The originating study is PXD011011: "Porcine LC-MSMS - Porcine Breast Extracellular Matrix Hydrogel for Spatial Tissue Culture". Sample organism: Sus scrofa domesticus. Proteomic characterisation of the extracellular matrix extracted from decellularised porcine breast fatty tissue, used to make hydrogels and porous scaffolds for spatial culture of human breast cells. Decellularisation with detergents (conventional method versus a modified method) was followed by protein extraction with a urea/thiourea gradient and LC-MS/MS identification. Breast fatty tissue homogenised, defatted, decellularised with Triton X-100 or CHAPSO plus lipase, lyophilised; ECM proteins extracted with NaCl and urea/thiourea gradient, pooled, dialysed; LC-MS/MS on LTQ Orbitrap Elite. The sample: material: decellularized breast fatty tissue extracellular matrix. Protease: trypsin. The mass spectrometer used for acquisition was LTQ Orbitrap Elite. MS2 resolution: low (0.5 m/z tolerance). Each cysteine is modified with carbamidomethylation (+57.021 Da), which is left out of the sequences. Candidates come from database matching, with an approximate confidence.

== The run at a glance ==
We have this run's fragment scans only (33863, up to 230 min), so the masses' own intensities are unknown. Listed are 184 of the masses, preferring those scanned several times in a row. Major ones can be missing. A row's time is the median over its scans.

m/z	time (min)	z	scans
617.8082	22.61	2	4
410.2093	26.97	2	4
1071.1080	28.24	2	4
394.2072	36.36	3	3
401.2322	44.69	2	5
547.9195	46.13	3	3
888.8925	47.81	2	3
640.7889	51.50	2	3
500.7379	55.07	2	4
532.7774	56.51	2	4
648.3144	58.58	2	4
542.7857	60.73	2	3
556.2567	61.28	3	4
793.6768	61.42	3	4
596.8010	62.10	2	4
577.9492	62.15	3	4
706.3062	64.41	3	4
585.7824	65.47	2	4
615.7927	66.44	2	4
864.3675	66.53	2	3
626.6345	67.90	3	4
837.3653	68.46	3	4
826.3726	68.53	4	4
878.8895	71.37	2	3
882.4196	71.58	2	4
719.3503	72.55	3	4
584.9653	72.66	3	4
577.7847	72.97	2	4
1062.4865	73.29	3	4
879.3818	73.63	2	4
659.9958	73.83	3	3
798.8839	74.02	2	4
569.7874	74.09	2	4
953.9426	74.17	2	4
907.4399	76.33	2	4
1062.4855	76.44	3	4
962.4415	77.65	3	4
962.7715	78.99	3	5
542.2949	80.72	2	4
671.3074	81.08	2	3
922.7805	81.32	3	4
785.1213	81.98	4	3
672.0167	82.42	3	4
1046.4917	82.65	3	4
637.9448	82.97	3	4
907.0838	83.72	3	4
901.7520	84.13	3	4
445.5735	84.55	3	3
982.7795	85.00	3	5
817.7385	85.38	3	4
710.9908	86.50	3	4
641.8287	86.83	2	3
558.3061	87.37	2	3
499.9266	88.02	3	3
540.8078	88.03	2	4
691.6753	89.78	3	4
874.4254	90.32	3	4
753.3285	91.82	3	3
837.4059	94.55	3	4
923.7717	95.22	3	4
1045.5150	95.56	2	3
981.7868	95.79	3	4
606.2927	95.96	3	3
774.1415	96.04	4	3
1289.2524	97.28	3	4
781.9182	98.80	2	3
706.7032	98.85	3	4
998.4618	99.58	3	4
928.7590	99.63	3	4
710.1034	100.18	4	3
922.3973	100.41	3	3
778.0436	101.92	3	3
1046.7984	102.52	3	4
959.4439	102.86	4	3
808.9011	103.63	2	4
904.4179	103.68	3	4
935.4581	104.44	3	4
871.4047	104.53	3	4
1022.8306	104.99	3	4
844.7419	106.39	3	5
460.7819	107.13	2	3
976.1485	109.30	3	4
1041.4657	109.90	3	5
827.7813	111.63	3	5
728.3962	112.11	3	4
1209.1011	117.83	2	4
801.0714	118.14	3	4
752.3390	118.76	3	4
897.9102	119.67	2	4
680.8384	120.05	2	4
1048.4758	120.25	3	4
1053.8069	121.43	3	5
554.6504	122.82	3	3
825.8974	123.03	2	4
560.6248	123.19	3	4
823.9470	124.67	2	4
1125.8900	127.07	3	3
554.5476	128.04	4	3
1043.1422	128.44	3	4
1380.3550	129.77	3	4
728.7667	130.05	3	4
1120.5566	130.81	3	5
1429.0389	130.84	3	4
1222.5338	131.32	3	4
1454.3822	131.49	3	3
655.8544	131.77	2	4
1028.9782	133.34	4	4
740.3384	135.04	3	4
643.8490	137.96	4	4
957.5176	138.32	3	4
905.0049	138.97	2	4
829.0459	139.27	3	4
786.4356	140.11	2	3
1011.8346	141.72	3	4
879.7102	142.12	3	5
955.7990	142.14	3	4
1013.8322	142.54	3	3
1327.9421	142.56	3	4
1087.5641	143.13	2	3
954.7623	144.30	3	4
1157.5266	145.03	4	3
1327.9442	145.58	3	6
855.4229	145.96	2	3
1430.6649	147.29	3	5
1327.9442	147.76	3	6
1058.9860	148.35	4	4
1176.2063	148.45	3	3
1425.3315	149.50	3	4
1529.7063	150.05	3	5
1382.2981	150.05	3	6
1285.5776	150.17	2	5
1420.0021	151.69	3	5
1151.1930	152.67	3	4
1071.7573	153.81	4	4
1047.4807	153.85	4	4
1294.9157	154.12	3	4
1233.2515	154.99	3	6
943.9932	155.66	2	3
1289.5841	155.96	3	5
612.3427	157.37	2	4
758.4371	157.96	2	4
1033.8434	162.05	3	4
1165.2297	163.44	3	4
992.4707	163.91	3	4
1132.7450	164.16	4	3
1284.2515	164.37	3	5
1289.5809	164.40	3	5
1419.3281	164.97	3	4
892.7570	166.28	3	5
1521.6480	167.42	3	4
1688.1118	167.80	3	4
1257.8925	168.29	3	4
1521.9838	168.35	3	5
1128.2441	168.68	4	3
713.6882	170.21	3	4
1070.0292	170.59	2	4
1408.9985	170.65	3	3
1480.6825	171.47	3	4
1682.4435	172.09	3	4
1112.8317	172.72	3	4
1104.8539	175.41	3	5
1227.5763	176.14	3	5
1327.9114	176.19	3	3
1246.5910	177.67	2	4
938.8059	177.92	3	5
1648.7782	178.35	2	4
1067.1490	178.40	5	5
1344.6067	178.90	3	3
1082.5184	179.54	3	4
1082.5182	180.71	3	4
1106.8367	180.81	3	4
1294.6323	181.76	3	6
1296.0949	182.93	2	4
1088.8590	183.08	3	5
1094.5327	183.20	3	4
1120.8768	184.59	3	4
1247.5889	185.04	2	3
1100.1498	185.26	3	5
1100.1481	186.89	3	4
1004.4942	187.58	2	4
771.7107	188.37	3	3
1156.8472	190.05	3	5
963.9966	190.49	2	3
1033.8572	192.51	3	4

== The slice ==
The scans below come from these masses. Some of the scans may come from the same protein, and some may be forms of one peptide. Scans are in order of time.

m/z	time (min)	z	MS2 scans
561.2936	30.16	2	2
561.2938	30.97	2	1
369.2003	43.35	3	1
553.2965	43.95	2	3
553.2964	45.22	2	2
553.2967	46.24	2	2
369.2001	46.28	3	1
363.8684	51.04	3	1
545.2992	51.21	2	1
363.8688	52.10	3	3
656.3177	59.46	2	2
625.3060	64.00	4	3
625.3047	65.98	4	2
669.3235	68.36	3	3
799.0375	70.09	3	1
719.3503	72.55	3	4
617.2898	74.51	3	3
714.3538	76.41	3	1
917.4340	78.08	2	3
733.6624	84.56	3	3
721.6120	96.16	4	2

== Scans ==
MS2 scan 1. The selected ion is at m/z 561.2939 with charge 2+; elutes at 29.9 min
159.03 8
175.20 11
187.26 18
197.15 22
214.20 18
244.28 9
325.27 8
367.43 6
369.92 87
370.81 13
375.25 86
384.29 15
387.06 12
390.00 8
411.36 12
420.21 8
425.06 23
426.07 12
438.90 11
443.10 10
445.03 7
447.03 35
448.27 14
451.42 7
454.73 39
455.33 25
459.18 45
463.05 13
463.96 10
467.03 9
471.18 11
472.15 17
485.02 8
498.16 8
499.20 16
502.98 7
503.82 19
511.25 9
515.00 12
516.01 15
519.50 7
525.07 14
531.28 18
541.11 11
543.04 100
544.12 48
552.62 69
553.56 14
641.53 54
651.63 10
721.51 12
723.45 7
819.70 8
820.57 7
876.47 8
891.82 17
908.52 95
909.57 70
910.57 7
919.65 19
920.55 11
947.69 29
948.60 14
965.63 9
Fragment assignments: -
Best candidate: no reliable match

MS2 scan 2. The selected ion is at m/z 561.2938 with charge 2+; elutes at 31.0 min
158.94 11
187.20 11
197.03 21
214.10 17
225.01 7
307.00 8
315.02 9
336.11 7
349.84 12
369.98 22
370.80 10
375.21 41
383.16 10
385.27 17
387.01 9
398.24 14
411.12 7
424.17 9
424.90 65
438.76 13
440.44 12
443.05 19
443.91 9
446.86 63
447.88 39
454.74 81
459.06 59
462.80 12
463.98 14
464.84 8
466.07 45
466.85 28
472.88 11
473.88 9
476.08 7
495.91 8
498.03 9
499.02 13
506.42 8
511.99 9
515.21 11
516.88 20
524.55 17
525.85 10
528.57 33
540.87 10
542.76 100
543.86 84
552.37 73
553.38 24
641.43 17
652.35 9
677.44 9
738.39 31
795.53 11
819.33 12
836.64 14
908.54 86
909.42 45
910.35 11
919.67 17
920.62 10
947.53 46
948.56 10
Fragment assignments:
641.43: y7+
738.39: y8+
369.98: y8++
795.53: y9+
398.24: y9++
908.54: y10+
454.74: y10++
214.10: b2+
819.33: b9+
947.53: b11+
552.37: precursor-H2O++
909.42: y10+ M+1
948.56: b11+ M+1
Best candidate: GRP(+15.99)GPP(+15.99)GPAGAR, probability 70%

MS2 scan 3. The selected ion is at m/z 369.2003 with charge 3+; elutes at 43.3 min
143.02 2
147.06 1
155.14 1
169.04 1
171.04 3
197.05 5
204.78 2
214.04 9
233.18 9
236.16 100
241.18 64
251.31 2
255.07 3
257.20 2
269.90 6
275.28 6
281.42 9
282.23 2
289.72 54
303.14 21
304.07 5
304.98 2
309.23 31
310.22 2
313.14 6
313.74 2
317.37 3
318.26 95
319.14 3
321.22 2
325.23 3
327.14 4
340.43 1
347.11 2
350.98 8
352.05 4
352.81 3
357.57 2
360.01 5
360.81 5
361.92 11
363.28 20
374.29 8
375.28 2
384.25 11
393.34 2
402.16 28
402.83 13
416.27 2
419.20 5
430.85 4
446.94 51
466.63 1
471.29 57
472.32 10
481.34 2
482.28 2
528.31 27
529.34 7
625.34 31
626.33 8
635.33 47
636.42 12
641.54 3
Fragment assignments:
303.14: y3+
374.29: y4+
471.29: y5+
236.16: y5++
528.31: y6+
625.34: y7+
313.14: y7++
361.92: y8++
446.94: y10++
214.04: b2+
327.14: b3+
384.25: b4+
481.34: b5+
241.18: b5++
289.72: b6++
635.33: b7+
318.26: b7++
402.16: b9++
430.85: b10++
309.23: b7-H2O++ or b3-H2O+
363.28: precursor-H2O+++
375.28: y4+ M+1
472.32: y5+ M+1
529.34: y6+ M+1
626.33: y7+ M+1
636.42: b7+ M+1
Best candidate: GRP(+15.99)GPPGPAGAR, probability 90%

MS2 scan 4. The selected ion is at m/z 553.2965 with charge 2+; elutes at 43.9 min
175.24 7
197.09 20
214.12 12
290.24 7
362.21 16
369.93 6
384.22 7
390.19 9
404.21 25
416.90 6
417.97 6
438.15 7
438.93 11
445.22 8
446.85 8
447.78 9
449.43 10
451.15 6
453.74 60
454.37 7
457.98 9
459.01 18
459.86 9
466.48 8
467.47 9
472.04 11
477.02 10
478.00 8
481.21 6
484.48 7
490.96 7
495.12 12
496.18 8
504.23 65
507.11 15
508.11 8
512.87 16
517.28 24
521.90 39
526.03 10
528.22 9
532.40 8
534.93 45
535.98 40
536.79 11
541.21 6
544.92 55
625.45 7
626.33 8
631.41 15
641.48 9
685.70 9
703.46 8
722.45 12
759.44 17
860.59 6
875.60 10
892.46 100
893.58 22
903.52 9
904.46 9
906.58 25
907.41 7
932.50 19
The same neutral mass as scan 3, at another charge. Shared peaks include scan 3's b2+, b4+, b5+, y6+, y7+ and y10++.
Fragment assignments:
175.24: y1+
528.22: y6+
625.45: y7+
722.45: y8+
390.19: y9++
892.46: y10+
446.85: y10++
214.12: b2+
384.22: b4+
481.21: b5+
860.59: b10+
454.37: y5-NH3+
197.09: b2-NH3+
893.58: y10+ M+1
Best candidate: GRP(+15.99)GPPGPAGAR, probability 75%

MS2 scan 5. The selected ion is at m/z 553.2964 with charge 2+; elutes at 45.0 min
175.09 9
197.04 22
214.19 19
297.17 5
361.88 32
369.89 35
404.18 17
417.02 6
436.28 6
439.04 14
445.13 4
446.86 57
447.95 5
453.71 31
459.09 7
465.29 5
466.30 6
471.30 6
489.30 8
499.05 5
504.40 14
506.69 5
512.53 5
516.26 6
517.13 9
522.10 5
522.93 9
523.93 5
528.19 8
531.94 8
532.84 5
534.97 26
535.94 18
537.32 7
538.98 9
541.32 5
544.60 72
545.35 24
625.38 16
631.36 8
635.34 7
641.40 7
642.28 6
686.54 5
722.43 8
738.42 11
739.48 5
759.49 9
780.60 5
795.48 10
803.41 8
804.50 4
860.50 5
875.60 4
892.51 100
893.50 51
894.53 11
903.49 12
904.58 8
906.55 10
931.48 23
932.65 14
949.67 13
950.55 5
Same neutral mass as scan 3, in a different charge state, but 2 min later. A modification may sit on another residue here, which would move the fragments between the two sites. Recurring here: that scan's b2+, b7+, y5+, y6+ and y10++.
Fragment assignments:
175.09: y1+
471.30: y5+
528.19: y6+
641.40: y7+
738.42: y8+
369.89: y8++
795.48: y9+
892.51: y10+
446.86: y10++
214.19: b2+
465.29: b5+
635.34: b7+
803.41: b9+
860.50: b10+
931.48: b11+
197.04: b2-NH3+
903.49: a11+
544.60: precursor-H2O++
739.48: y8+ M+1
804.50: b9+ M+1
893.50: y10+ M+1
932.65: b11+ M+1
Best candidate: GRPGPP(+15.99)GPAGAR, probability 60% or GRP(+15.99)GPPGPAGAR, probability 10%
The fragments leave the site open.

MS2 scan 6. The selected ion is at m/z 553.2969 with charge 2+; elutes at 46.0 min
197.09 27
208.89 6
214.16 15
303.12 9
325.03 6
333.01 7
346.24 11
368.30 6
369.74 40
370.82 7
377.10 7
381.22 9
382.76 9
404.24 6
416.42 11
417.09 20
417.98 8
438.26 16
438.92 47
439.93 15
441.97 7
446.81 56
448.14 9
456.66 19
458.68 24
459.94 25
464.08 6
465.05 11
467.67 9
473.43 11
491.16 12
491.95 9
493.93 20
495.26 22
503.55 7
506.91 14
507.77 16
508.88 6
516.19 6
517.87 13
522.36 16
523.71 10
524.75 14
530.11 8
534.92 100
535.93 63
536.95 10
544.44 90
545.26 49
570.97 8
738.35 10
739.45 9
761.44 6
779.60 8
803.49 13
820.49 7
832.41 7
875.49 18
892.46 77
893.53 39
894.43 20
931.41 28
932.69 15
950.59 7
The same neutral mass as scan 3, at another charge, but 3 min later. A modification may sit on another residue here, which would move the fragments between the two sites. Recurring here: that scan's b2+, y3+ and y10++.
Fragment assignments:
303.12: y3+
738.35: y8+
369.74: y8++
892.46: y10+
446.81: y10++
524.75: y11++
214.16: b2+
368.30: b4+
465.05: b5+
803.49: b9+
931.41: b11+
875.49: y10-NH3+
197.09: b2-NH3+
448.14: b5-NH3+
832.41: a10+
544.44: precursor-H2O++
893.53: y10+ M+1
Best candidate: GRPGPP(+15.99)GPAGAR, probability 65% or GRPGPPGP(+15.99)AGAR, probability 10%
The fragments leave the site open.

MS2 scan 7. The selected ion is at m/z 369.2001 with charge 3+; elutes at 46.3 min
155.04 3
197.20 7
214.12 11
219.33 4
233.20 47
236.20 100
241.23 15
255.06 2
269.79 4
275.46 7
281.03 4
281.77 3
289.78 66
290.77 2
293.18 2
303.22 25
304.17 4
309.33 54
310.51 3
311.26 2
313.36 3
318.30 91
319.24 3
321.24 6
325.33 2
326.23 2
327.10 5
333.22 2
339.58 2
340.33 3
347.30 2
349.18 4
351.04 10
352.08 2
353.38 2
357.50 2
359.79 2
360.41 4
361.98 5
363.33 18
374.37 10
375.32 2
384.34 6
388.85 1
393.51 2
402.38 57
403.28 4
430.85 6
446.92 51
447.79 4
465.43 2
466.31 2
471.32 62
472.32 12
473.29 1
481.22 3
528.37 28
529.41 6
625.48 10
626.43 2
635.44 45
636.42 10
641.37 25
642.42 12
Fragment assignments:
303.22: y3+
374.37: y4+
471.32: y5+
236.20: y5++
528.37: y6+
625.48: y7+
313.36: y7++
446.92: y10++
214.12: b2+
384.34: b4+
241.23: b5++
289.78: b6++
635.44: b7+
318.30: b7++
402.38: b9++
430.85: b10++
197.20: b2-NH3+
309.33: b7-H2O++ or b3-H2O+
363.33: precursor-H2O+++
375.32: y4+ M+1
472.32: y5+ M+1
529.41: y6+ M+1
626.43: y7+ M+1
636.42: b7+ M+1
Best candidate: GRP(+15.99)GPPGPAGAR, probability 50% or GRPGPP(+15.99)GPAGAR, probability 25%
The fragments leave the site open.

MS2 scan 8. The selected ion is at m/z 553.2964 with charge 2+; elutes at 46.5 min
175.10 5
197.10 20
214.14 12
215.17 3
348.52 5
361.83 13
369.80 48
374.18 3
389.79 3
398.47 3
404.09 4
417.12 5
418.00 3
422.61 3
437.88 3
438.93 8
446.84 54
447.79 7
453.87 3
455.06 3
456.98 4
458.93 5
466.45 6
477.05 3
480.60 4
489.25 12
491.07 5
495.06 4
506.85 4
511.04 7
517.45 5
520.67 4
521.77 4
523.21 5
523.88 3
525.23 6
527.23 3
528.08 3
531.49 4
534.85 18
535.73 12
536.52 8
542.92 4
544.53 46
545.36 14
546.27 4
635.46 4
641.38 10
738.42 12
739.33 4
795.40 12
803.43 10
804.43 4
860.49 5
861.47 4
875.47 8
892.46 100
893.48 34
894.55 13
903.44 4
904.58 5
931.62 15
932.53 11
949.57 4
Fragment assignments: -
Best candidate: no confident match

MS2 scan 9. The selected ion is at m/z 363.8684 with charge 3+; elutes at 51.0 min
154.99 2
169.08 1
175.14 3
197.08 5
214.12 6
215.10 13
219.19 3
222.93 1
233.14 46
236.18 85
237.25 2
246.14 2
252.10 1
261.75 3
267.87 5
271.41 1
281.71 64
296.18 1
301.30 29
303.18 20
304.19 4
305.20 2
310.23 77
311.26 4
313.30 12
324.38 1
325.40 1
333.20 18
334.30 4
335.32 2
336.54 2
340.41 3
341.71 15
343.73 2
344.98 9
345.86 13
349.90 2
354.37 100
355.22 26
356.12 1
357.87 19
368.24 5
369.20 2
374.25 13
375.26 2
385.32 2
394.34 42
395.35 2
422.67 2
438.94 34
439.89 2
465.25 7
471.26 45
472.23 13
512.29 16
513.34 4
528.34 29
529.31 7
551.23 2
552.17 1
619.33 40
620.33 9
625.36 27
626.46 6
Against scan 3, this peptide measures about 16.00 Da lighter. Shared peaks include scan 3's b2+, y3+, y4+, y5+, y5++, y6+, y7+ and y7++. Moved by the same mass, divided by the ion's charge: that scan's b4+ to 368.24, b5+ to 465.25, b5++ to 233.14, b6++ to 281.71, b7+ to 619.33.
Fragment assignments:
175.14: y1+
303.18: y3+
374.25: y4+
471.26: y5+
236.18: y5++
528.34: y6+
625.36: y7+
313.30: y7++
438.94: y10++
344.98: y11+++
214.12: b2+
368.24: b4+
465.25: b5+
233.14: b5++
281.71: b6++
619.33: b7+
310.23: b7++
394.34: b9++
422.67: b10++
197.08: b2-NH3+
301.30: b7-H2O++
357.87: precursor-H2O+++
369.20: b4+ M+1
375.26: y4+ M+1
472.23: y5+ M+1
529.31: y6+ M+1
620.33: b7+ M+1
626.46: y7+ M+1
Best candidate: GRPGPPGPAGAR, probability 99%

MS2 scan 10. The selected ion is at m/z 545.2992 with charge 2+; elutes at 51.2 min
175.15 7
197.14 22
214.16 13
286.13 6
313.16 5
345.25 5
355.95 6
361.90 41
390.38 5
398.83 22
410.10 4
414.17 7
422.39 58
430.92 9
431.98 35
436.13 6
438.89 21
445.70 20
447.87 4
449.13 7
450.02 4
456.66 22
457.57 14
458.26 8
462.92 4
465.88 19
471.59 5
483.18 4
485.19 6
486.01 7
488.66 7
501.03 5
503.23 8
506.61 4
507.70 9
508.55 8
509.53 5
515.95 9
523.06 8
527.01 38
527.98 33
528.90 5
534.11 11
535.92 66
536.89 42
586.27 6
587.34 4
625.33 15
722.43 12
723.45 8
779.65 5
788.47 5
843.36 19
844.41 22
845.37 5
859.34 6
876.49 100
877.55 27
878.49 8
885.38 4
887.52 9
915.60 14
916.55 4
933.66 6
Same neutral mass as scan 9, in a different charge state and at about the same time. The peaks in common include that scan's b2+, y1+, y7+, y7++ and y10++.
Fragment assignments:
175.15: y1+
625.33: y7+
313.16: y7++
722.43: y8+
361.90: y8++
390.38: y9++
876.49: y10+
438.89: y10++
214.16: b2+
844.41: b10+
915.60: b11+
286.13: y3-NH3+
197.14: b2-NH3+
887.52: a11+
535.92: precursor-H2O++
845.37: b10+ M+1
877.55: y10+ M+1
916.55: b11+ M+1
Best candidate: GRPGPPGPAGAR, probability 99%

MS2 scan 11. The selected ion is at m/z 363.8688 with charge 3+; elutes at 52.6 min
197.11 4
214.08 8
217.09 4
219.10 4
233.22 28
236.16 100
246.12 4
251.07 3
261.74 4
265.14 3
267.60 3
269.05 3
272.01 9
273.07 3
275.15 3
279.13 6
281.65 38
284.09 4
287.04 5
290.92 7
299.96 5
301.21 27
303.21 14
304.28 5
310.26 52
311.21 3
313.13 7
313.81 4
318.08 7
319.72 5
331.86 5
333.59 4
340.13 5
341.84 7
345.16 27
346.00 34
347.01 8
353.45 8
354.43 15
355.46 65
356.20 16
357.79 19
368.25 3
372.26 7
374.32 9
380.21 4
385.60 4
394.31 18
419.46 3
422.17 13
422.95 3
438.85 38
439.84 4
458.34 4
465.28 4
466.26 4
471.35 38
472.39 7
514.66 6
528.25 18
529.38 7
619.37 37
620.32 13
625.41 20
Same neutral mass as scan 10, in a different charge state. Shared peaks include that scan's b2+, y7+ and y10++.
Fragment assignments:
246.12: y2+
303.21: y3+
374.32: y4+
471.35: y5+
236.16: y5++
528.25: y6+
625.41: y7+
438.85: y10++
345.16: y11+++
214.08: b2+
368.25: b4+
465.28: b5+
233.22: b5++
281.65: b6++
619.37: b7+
310.26: b7++
394.31: b9++
356.20: y4-H2O+
301.21: b7-H2O++
472.39: y5+ M+1
529.38: y6+ M+1
620.32: b7+ M+1
Best candidate: GRPGPPGPAGAR, probability 99%

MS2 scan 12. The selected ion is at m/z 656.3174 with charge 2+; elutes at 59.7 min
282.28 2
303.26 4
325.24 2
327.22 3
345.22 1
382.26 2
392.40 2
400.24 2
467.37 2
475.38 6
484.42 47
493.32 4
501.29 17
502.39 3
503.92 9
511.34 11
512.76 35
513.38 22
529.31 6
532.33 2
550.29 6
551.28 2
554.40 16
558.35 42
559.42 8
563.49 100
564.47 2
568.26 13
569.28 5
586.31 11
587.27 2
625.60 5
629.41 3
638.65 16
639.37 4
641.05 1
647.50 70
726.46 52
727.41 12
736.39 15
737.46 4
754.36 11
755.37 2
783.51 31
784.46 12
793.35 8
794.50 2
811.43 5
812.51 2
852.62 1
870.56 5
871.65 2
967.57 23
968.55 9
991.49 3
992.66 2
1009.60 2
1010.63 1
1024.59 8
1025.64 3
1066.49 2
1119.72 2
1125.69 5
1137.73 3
Fragment assignments:
303.26: y3+
501.29: y5+
558.35: y6+
629.41: y7+
726.46: y8+
783.51: y9+
392.40: y9++
870.56: y10+
967.57: y11+
484.42: y11++
1024.59: y12+
512.76: y12++
1125.69: y13+
563.49: y13++
345.22: b4+
529.31: b6+
586.31: b7+
754.36: b9+
811.43: b10+
1009.60: b12+
503.92: y12-H2O++
554.40: y13-H2O++
327.22: b4-H2O+
511.34: b6-H2O+
568.26: b7-H2O+
736.39: b9-H2O+
793.35: b10-H2O+
991.49: b12-H2O+
647.50: precursor-H2O++
502.39: y5+ M+1
559.42: y6+ M+1
569.28: b7-H2O+ M+1
587.27: b7+ M+1
727.41: y8+ M+1
737.46: b9-H2O+ M+1
755.37: b9+ M+1
784.46: y9+ M+1
794.50: b10-H2O+ M+1
812.51: b10+ M+1
871.65: y10+ M+1
968.55: y11+ M+1
992.66: b12-H2O+ M+1
1010.63: b12+ M+1
1025.64: y12+ M+1
Best candidate: GETGPSGPAGPTGAR, probability 99%

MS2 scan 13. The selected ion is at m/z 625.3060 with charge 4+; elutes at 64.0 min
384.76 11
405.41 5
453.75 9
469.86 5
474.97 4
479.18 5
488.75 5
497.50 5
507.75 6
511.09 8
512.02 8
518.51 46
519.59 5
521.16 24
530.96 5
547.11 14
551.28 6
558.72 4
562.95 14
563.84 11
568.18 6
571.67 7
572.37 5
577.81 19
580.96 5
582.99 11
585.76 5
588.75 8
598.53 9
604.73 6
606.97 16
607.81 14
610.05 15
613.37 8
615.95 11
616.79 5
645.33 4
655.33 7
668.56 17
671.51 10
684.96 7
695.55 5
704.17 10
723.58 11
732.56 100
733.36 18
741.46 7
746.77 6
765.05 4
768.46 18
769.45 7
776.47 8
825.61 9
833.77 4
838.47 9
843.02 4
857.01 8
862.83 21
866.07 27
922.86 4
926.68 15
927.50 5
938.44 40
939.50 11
Fragment assignments: -
Best candidate: unassigned

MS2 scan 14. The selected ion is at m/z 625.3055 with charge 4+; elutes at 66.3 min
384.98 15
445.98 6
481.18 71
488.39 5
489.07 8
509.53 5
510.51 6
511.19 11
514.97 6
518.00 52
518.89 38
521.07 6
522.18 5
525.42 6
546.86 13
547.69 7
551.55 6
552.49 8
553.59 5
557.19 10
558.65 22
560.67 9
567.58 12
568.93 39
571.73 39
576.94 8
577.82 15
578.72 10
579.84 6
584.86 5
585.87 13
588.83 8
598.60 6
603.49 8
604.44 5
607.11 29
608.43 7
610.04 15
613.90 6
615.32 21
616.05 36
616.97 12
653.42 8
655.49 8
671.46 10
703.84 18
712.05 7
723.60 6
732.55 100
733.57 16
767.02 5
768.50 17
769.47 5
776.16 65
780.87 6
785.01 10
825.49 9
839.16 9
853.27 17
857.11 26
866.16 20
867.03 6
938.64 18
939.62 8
Fragment assignments: -
Best candidate: unassigned

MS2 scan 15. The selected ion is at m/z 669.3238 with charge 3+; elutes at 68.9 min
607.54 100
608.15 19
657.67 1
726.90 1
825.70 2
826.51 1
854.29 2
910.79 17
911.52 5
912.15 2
Fragment assignments: -
Best candidate: unknown

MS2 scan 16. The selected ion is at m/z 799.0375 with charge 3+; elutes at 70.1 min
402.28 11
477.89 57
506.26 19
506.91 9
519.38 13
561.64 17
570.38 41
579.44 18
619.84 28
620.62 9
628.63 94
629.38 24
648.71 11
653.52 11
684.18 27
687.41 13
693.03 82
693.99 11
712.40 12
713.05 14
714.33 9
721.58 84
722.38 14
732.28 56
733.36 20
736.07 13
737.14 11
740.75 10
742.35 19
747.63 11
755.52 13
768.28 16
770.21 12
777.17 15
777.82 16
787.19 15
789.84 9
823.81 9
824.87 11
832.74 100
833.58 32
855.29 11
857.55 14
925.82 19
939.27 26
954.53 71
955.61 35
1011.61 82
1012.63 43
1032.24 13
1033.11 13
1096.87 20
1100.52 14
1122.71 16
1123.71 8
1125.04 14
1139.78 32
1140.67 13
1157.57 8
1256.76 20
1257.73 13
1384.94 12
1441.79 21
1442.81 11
Fragment assignments: -
Best candidate: unidentified

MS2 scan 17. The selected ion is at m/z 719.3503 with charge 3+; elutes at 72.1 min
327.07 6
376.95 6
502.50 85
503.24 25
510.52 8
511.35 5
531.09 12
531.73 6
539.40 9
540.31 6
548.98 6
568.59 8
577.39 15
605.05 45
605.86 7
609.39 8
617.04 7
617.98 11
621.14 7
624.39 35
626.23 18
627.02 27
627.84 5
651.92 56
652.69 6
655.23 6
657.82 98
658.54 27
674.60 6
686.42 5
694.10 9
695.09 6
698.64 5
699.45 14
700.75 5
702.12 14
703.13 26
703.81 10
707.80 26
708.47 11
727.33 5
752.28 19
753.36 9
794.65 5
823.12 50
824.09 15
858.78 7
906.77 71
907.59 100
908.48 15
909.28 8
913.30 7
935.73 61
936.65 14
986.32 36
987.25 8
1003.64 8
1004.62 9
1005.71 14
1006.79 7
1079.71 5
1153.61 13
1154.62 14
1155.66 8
Fragment assignments:
655.23: y7+
752.28: y8+
1003.64: y11+
502.50: y11++
531.09: y12++
906.77: y20++
605.05: y20+++
657.82: y22+++
1153.61: b13+
577.39: b13++
626.23: b14++
674.60: b15++
703.13: b16++
1005.71: b23++
327.07: b4-H2O+
708.47: b8-H2O+
694.10: b16-H2O++
753.36: y8+ M+1
Best candidate: GETGPAGRP(+15.99)GEAGPPGPPGPAGEK, probability 25% or GETGP(+15.99)AGRPGEAGPPGPPGPAGEK, probability 15%
The fragments leave the site open.

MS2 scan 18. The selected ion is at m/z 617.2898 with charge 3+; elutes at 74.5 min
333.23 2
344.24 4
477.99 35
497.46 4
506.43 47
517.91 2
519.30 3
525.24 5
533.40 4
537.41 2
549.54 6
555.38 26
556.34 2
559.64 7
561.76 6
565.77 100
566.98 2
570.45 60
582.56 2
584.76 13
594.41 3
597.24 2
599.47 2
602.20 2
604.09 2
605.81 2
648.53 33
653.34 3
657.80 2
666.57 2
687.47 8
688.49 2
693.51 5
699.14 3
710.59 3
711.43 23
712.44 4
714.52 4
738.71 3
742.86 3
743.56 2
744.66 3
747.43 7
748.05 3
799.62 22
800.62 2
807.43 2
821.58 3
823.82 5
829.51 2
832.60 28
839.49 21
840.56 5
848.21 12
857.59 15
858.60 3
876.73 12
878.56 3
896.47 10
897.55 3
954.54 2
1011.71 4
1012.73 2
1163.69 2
Fragment assignments:
519.30: y5+
687.47: y7+
344.24: y7++
857.59: y9+
954.54: y10+
477.99: y10++
1011.71: y11+
506.43: y11++
570.45: y12++
648.53: y14++
699.14: y15++
747.43: y16++
832.60: y18++
555.38: b6+
711.43: b8+
839.49: b9+
896.47: b10+
1163.69: b13+
582.56: b13++
537.41: b6-H2O+
594.41: b7-H2O+
693.51: b8-H2O+
821.58: b9-H2O+
556.34: b6+ M+1
688.49: y7+ M+1
712.44: b8+ M+1
858.60: y9+ M+1
897.55: b10+ M+1
1012.73: y11+ M+1
Best candidate: GEP(+15.99)GPTGVQGPP(+15.99)GPAGEEGK, probability 70%

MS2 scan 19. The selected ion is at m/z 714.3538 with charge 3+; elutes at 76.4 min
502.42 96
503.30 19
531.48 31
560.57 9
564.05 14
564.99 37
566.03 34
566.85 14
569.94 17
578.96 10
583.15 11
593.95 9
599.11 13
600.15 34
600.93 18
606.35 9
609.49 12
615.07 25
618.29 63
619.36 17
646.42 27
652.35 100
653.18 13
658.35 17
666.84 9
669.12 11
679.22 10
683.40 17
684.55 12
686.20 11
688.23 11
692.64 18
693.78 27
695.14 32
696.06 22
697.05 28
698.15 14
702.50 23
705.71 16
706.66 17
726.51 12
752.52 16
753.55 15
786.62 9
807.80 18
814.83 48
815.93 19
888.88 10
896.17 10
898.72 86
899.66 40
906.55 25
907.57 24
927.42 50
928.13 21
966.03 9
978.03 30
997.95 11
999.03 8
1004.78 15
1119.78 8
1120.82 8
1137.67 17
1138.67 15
Fragment assignments:
752.52: y8+
906.55: y10+
502.42: y11++
814.83: y18++
898.72: y20++
927.42: y21++
652.35: y22+++
1137.67: b13+
618.29: b14++ or y21+++
695.14: b16++ or y23+++
1138.67: b13+ M+1
Best candidate: GETGPAGRPGEAGPPGPPGPAGEK isolated at M+1, probability 45%

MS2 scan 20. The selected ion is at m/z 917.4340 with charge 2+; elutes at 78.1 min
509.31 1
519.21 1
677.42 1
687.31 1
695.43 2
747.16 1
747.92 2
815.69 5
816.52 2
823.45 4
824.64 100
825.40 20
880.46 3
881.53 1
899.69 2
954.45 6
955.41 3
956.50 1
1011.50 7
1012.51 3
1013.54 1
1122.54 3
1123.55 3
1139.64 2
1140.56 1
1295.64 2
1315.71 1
Fragment assignments:
954.45: y10+
1011.50: y11+
1139.64: y12+
1295.64: y14+
824.64: y18++
695.43: b8+
823.45: b9+
880.46: b10+
1315.71: b15+
1122.54: y12-NH3+
881.53: b10+ M+1
955.41: y10+ M+1
1012.51: y11+ M+1
1140.56: y12+ M+1
Best candidate: GEPGPTGVQGPP(+15.99)GPAGEEGK, probability 35%

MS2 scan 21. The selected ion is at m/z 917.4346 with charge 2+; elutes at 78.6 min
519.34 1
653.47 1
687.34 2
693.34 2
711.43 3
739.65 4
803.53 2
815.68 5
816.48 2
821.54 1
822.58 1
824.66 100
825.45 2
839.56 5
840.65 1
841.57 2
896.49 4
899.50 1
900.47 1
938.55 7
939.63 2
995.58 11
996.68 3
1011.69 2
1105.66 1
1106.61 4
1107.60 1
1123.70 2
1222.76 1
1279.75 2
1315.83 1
Fragment assignments:
519.34: y5+
938.55: y10+
995.58: y11+
1123.70: y12+
1279.75: y14+
739.65: y16++
824.66: y18++
711.43: b8+
839.56: b9+
896.49: b10+
1106.61: y12-NH3+
815.68: y18-H2O++
840.65: b9+ M+1
939.63: y10+ M+1
996.68: y11+ M+1
1107.60: y12-NH3+ M+1
Best candidate: GEP(+15.99)GPTGVQGPPGPAGEEGK, probability 70%

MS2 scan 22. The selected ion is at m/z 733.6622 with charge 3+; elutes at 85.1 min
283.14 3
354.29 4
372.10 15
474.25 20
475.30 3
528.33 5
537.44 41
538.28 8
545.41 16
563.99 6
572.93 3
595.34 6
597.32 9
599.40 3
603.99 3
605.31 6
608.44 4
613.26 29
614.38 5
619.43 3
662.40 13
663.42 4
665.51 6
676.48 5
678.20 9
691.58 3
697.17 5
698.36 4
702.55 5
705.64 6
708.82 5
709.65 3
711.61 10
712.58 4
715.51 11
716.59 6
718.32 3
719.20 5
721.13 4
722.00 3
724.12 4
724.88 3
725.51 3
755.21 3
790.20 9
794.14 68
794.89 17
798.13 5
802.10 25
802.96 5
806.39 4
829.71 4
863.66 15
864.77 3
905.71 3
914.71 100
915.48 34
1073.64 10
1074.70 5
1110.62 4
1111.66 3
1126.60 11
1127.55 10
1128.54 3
Fragment assignments:
474.25: y4+
605.31: y5+
662.40: y6+
790.20: y7+
1073.64: y10+
537.44: y10++
665.51: y13++
708.82: y14++
794.14: y16++
914.71: y19++
372.10: b5+
613.26: b8+
863.66: b20++
283.14: b4-H2O+
595.34: b8-H2O+
1126.60: b14+ or y11-H2O+
475.30: y4+ M+1
614.38: b8+ M+1
663.42: y6+ M+1
1074.70: y10+ M+1
Best candidate: GDAGAP(+15.99)GAP(+15.99)GSQGAP(+15.99)GLQGMP(+15.99)GER, probability 40%

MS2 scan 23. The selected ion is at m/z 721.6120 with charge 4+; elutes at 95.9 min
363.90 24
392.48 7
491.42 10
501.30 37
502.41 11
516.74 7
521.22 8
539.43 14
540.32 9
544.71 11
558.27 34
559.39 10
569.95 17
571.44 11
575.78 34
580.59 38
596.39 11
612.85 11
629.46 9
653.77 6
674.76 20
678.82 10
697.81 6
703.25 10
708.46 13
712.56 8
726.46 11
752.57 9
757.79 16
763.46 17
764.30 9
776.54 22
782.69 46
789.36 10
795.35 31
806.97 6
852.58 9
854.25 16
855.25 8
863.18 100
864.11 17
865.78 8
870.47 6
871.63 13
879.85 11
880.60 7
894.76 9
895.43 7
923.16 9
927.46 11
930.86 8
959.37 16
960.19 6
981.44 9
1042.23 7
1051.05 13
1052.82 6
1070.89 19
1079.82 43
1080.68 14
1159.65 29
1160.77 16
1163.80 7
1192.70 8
Fragment assignments: -
Best candidate: no peptide assigned

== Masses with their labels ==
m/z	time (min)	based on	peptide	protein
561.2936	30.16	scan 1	unlabelled	-
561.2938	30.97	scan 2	GRP(+15.99)GPP(+15.99)GPAGAR (uncertain)	COL1A1, if the peptide is right
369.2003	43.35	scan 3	GRP(+15.99)GPPGPAGAR	COL1A1
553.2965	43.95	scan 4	GRP(+15.99)GPPGPAGAR (uncertain)	COL1A1, if the peptide is right
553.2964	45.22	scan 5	GRPGPP(+15.99)GPAGAR (uncertain)	COL1A1, if the peptide is right
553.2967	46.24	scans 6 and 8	GRPGPP(+15.99)GPAGAR (uncertain)	COL1A1, if the peptide is right
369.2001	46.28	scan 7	GRP(+15.99)GPPGPAGAR (only a guess)	COL1A1, if the peptide is right
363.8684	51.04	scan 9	GRPGPPGPAGAR	COL1A1
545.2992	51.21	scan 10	GRPGPPGPAGAR	COL1A1
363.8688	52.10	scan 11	GRPGPPGPAGAR	COL1A1
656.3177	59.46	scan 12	GETGPSGPAGPTGAR	COL1A1
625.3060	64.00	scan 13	unlabelled	-
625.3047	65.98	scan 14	unlabelled	-
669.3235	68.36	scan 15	unlabelled	-
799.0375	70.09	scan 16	unlabelled	-
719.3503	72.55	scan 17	GETGPAGRP(+15.99)GEAGPPGPPGPAGEK (only a guess)	COL1A1, if the peptide is right
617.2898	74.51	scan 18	GEP(+15.99)GPTGVQGPP(+15.99)GPAGEEGK (uncertain)	COL1A1, if the peptide is right
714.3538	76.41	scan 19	GETGPAGRPGEAGPPGPPGPAGEK isolated at M+1 (only a guess)	COL1A1, if the peptide is right
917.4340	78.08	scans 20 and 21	GEP(+15.99)GPTGVQGPPGPAGEEGK (uncertain)	COL1A1, if the peptide is right
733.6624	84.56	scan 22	GDAGAP(+15.99)GAP(+15.99)GSQGAP(+15.99)GLQGMP(+15.99)GER (only a guess)	COL1A1, if the peptide is right
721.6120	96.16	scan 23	unlabelled	-

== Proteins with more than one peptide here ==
- Scans 3, 9, 10, 11 and 12: 2 peptides of Alpha1 chain of type I collagen (COL1A1, A0A1S7J210). These scans cover residues 313-324 and 784-798 of its 1466 residues. Scans 2, 4, 5, 6, 7, 17, 18, 19, 20, 21 and 22 may belong here too.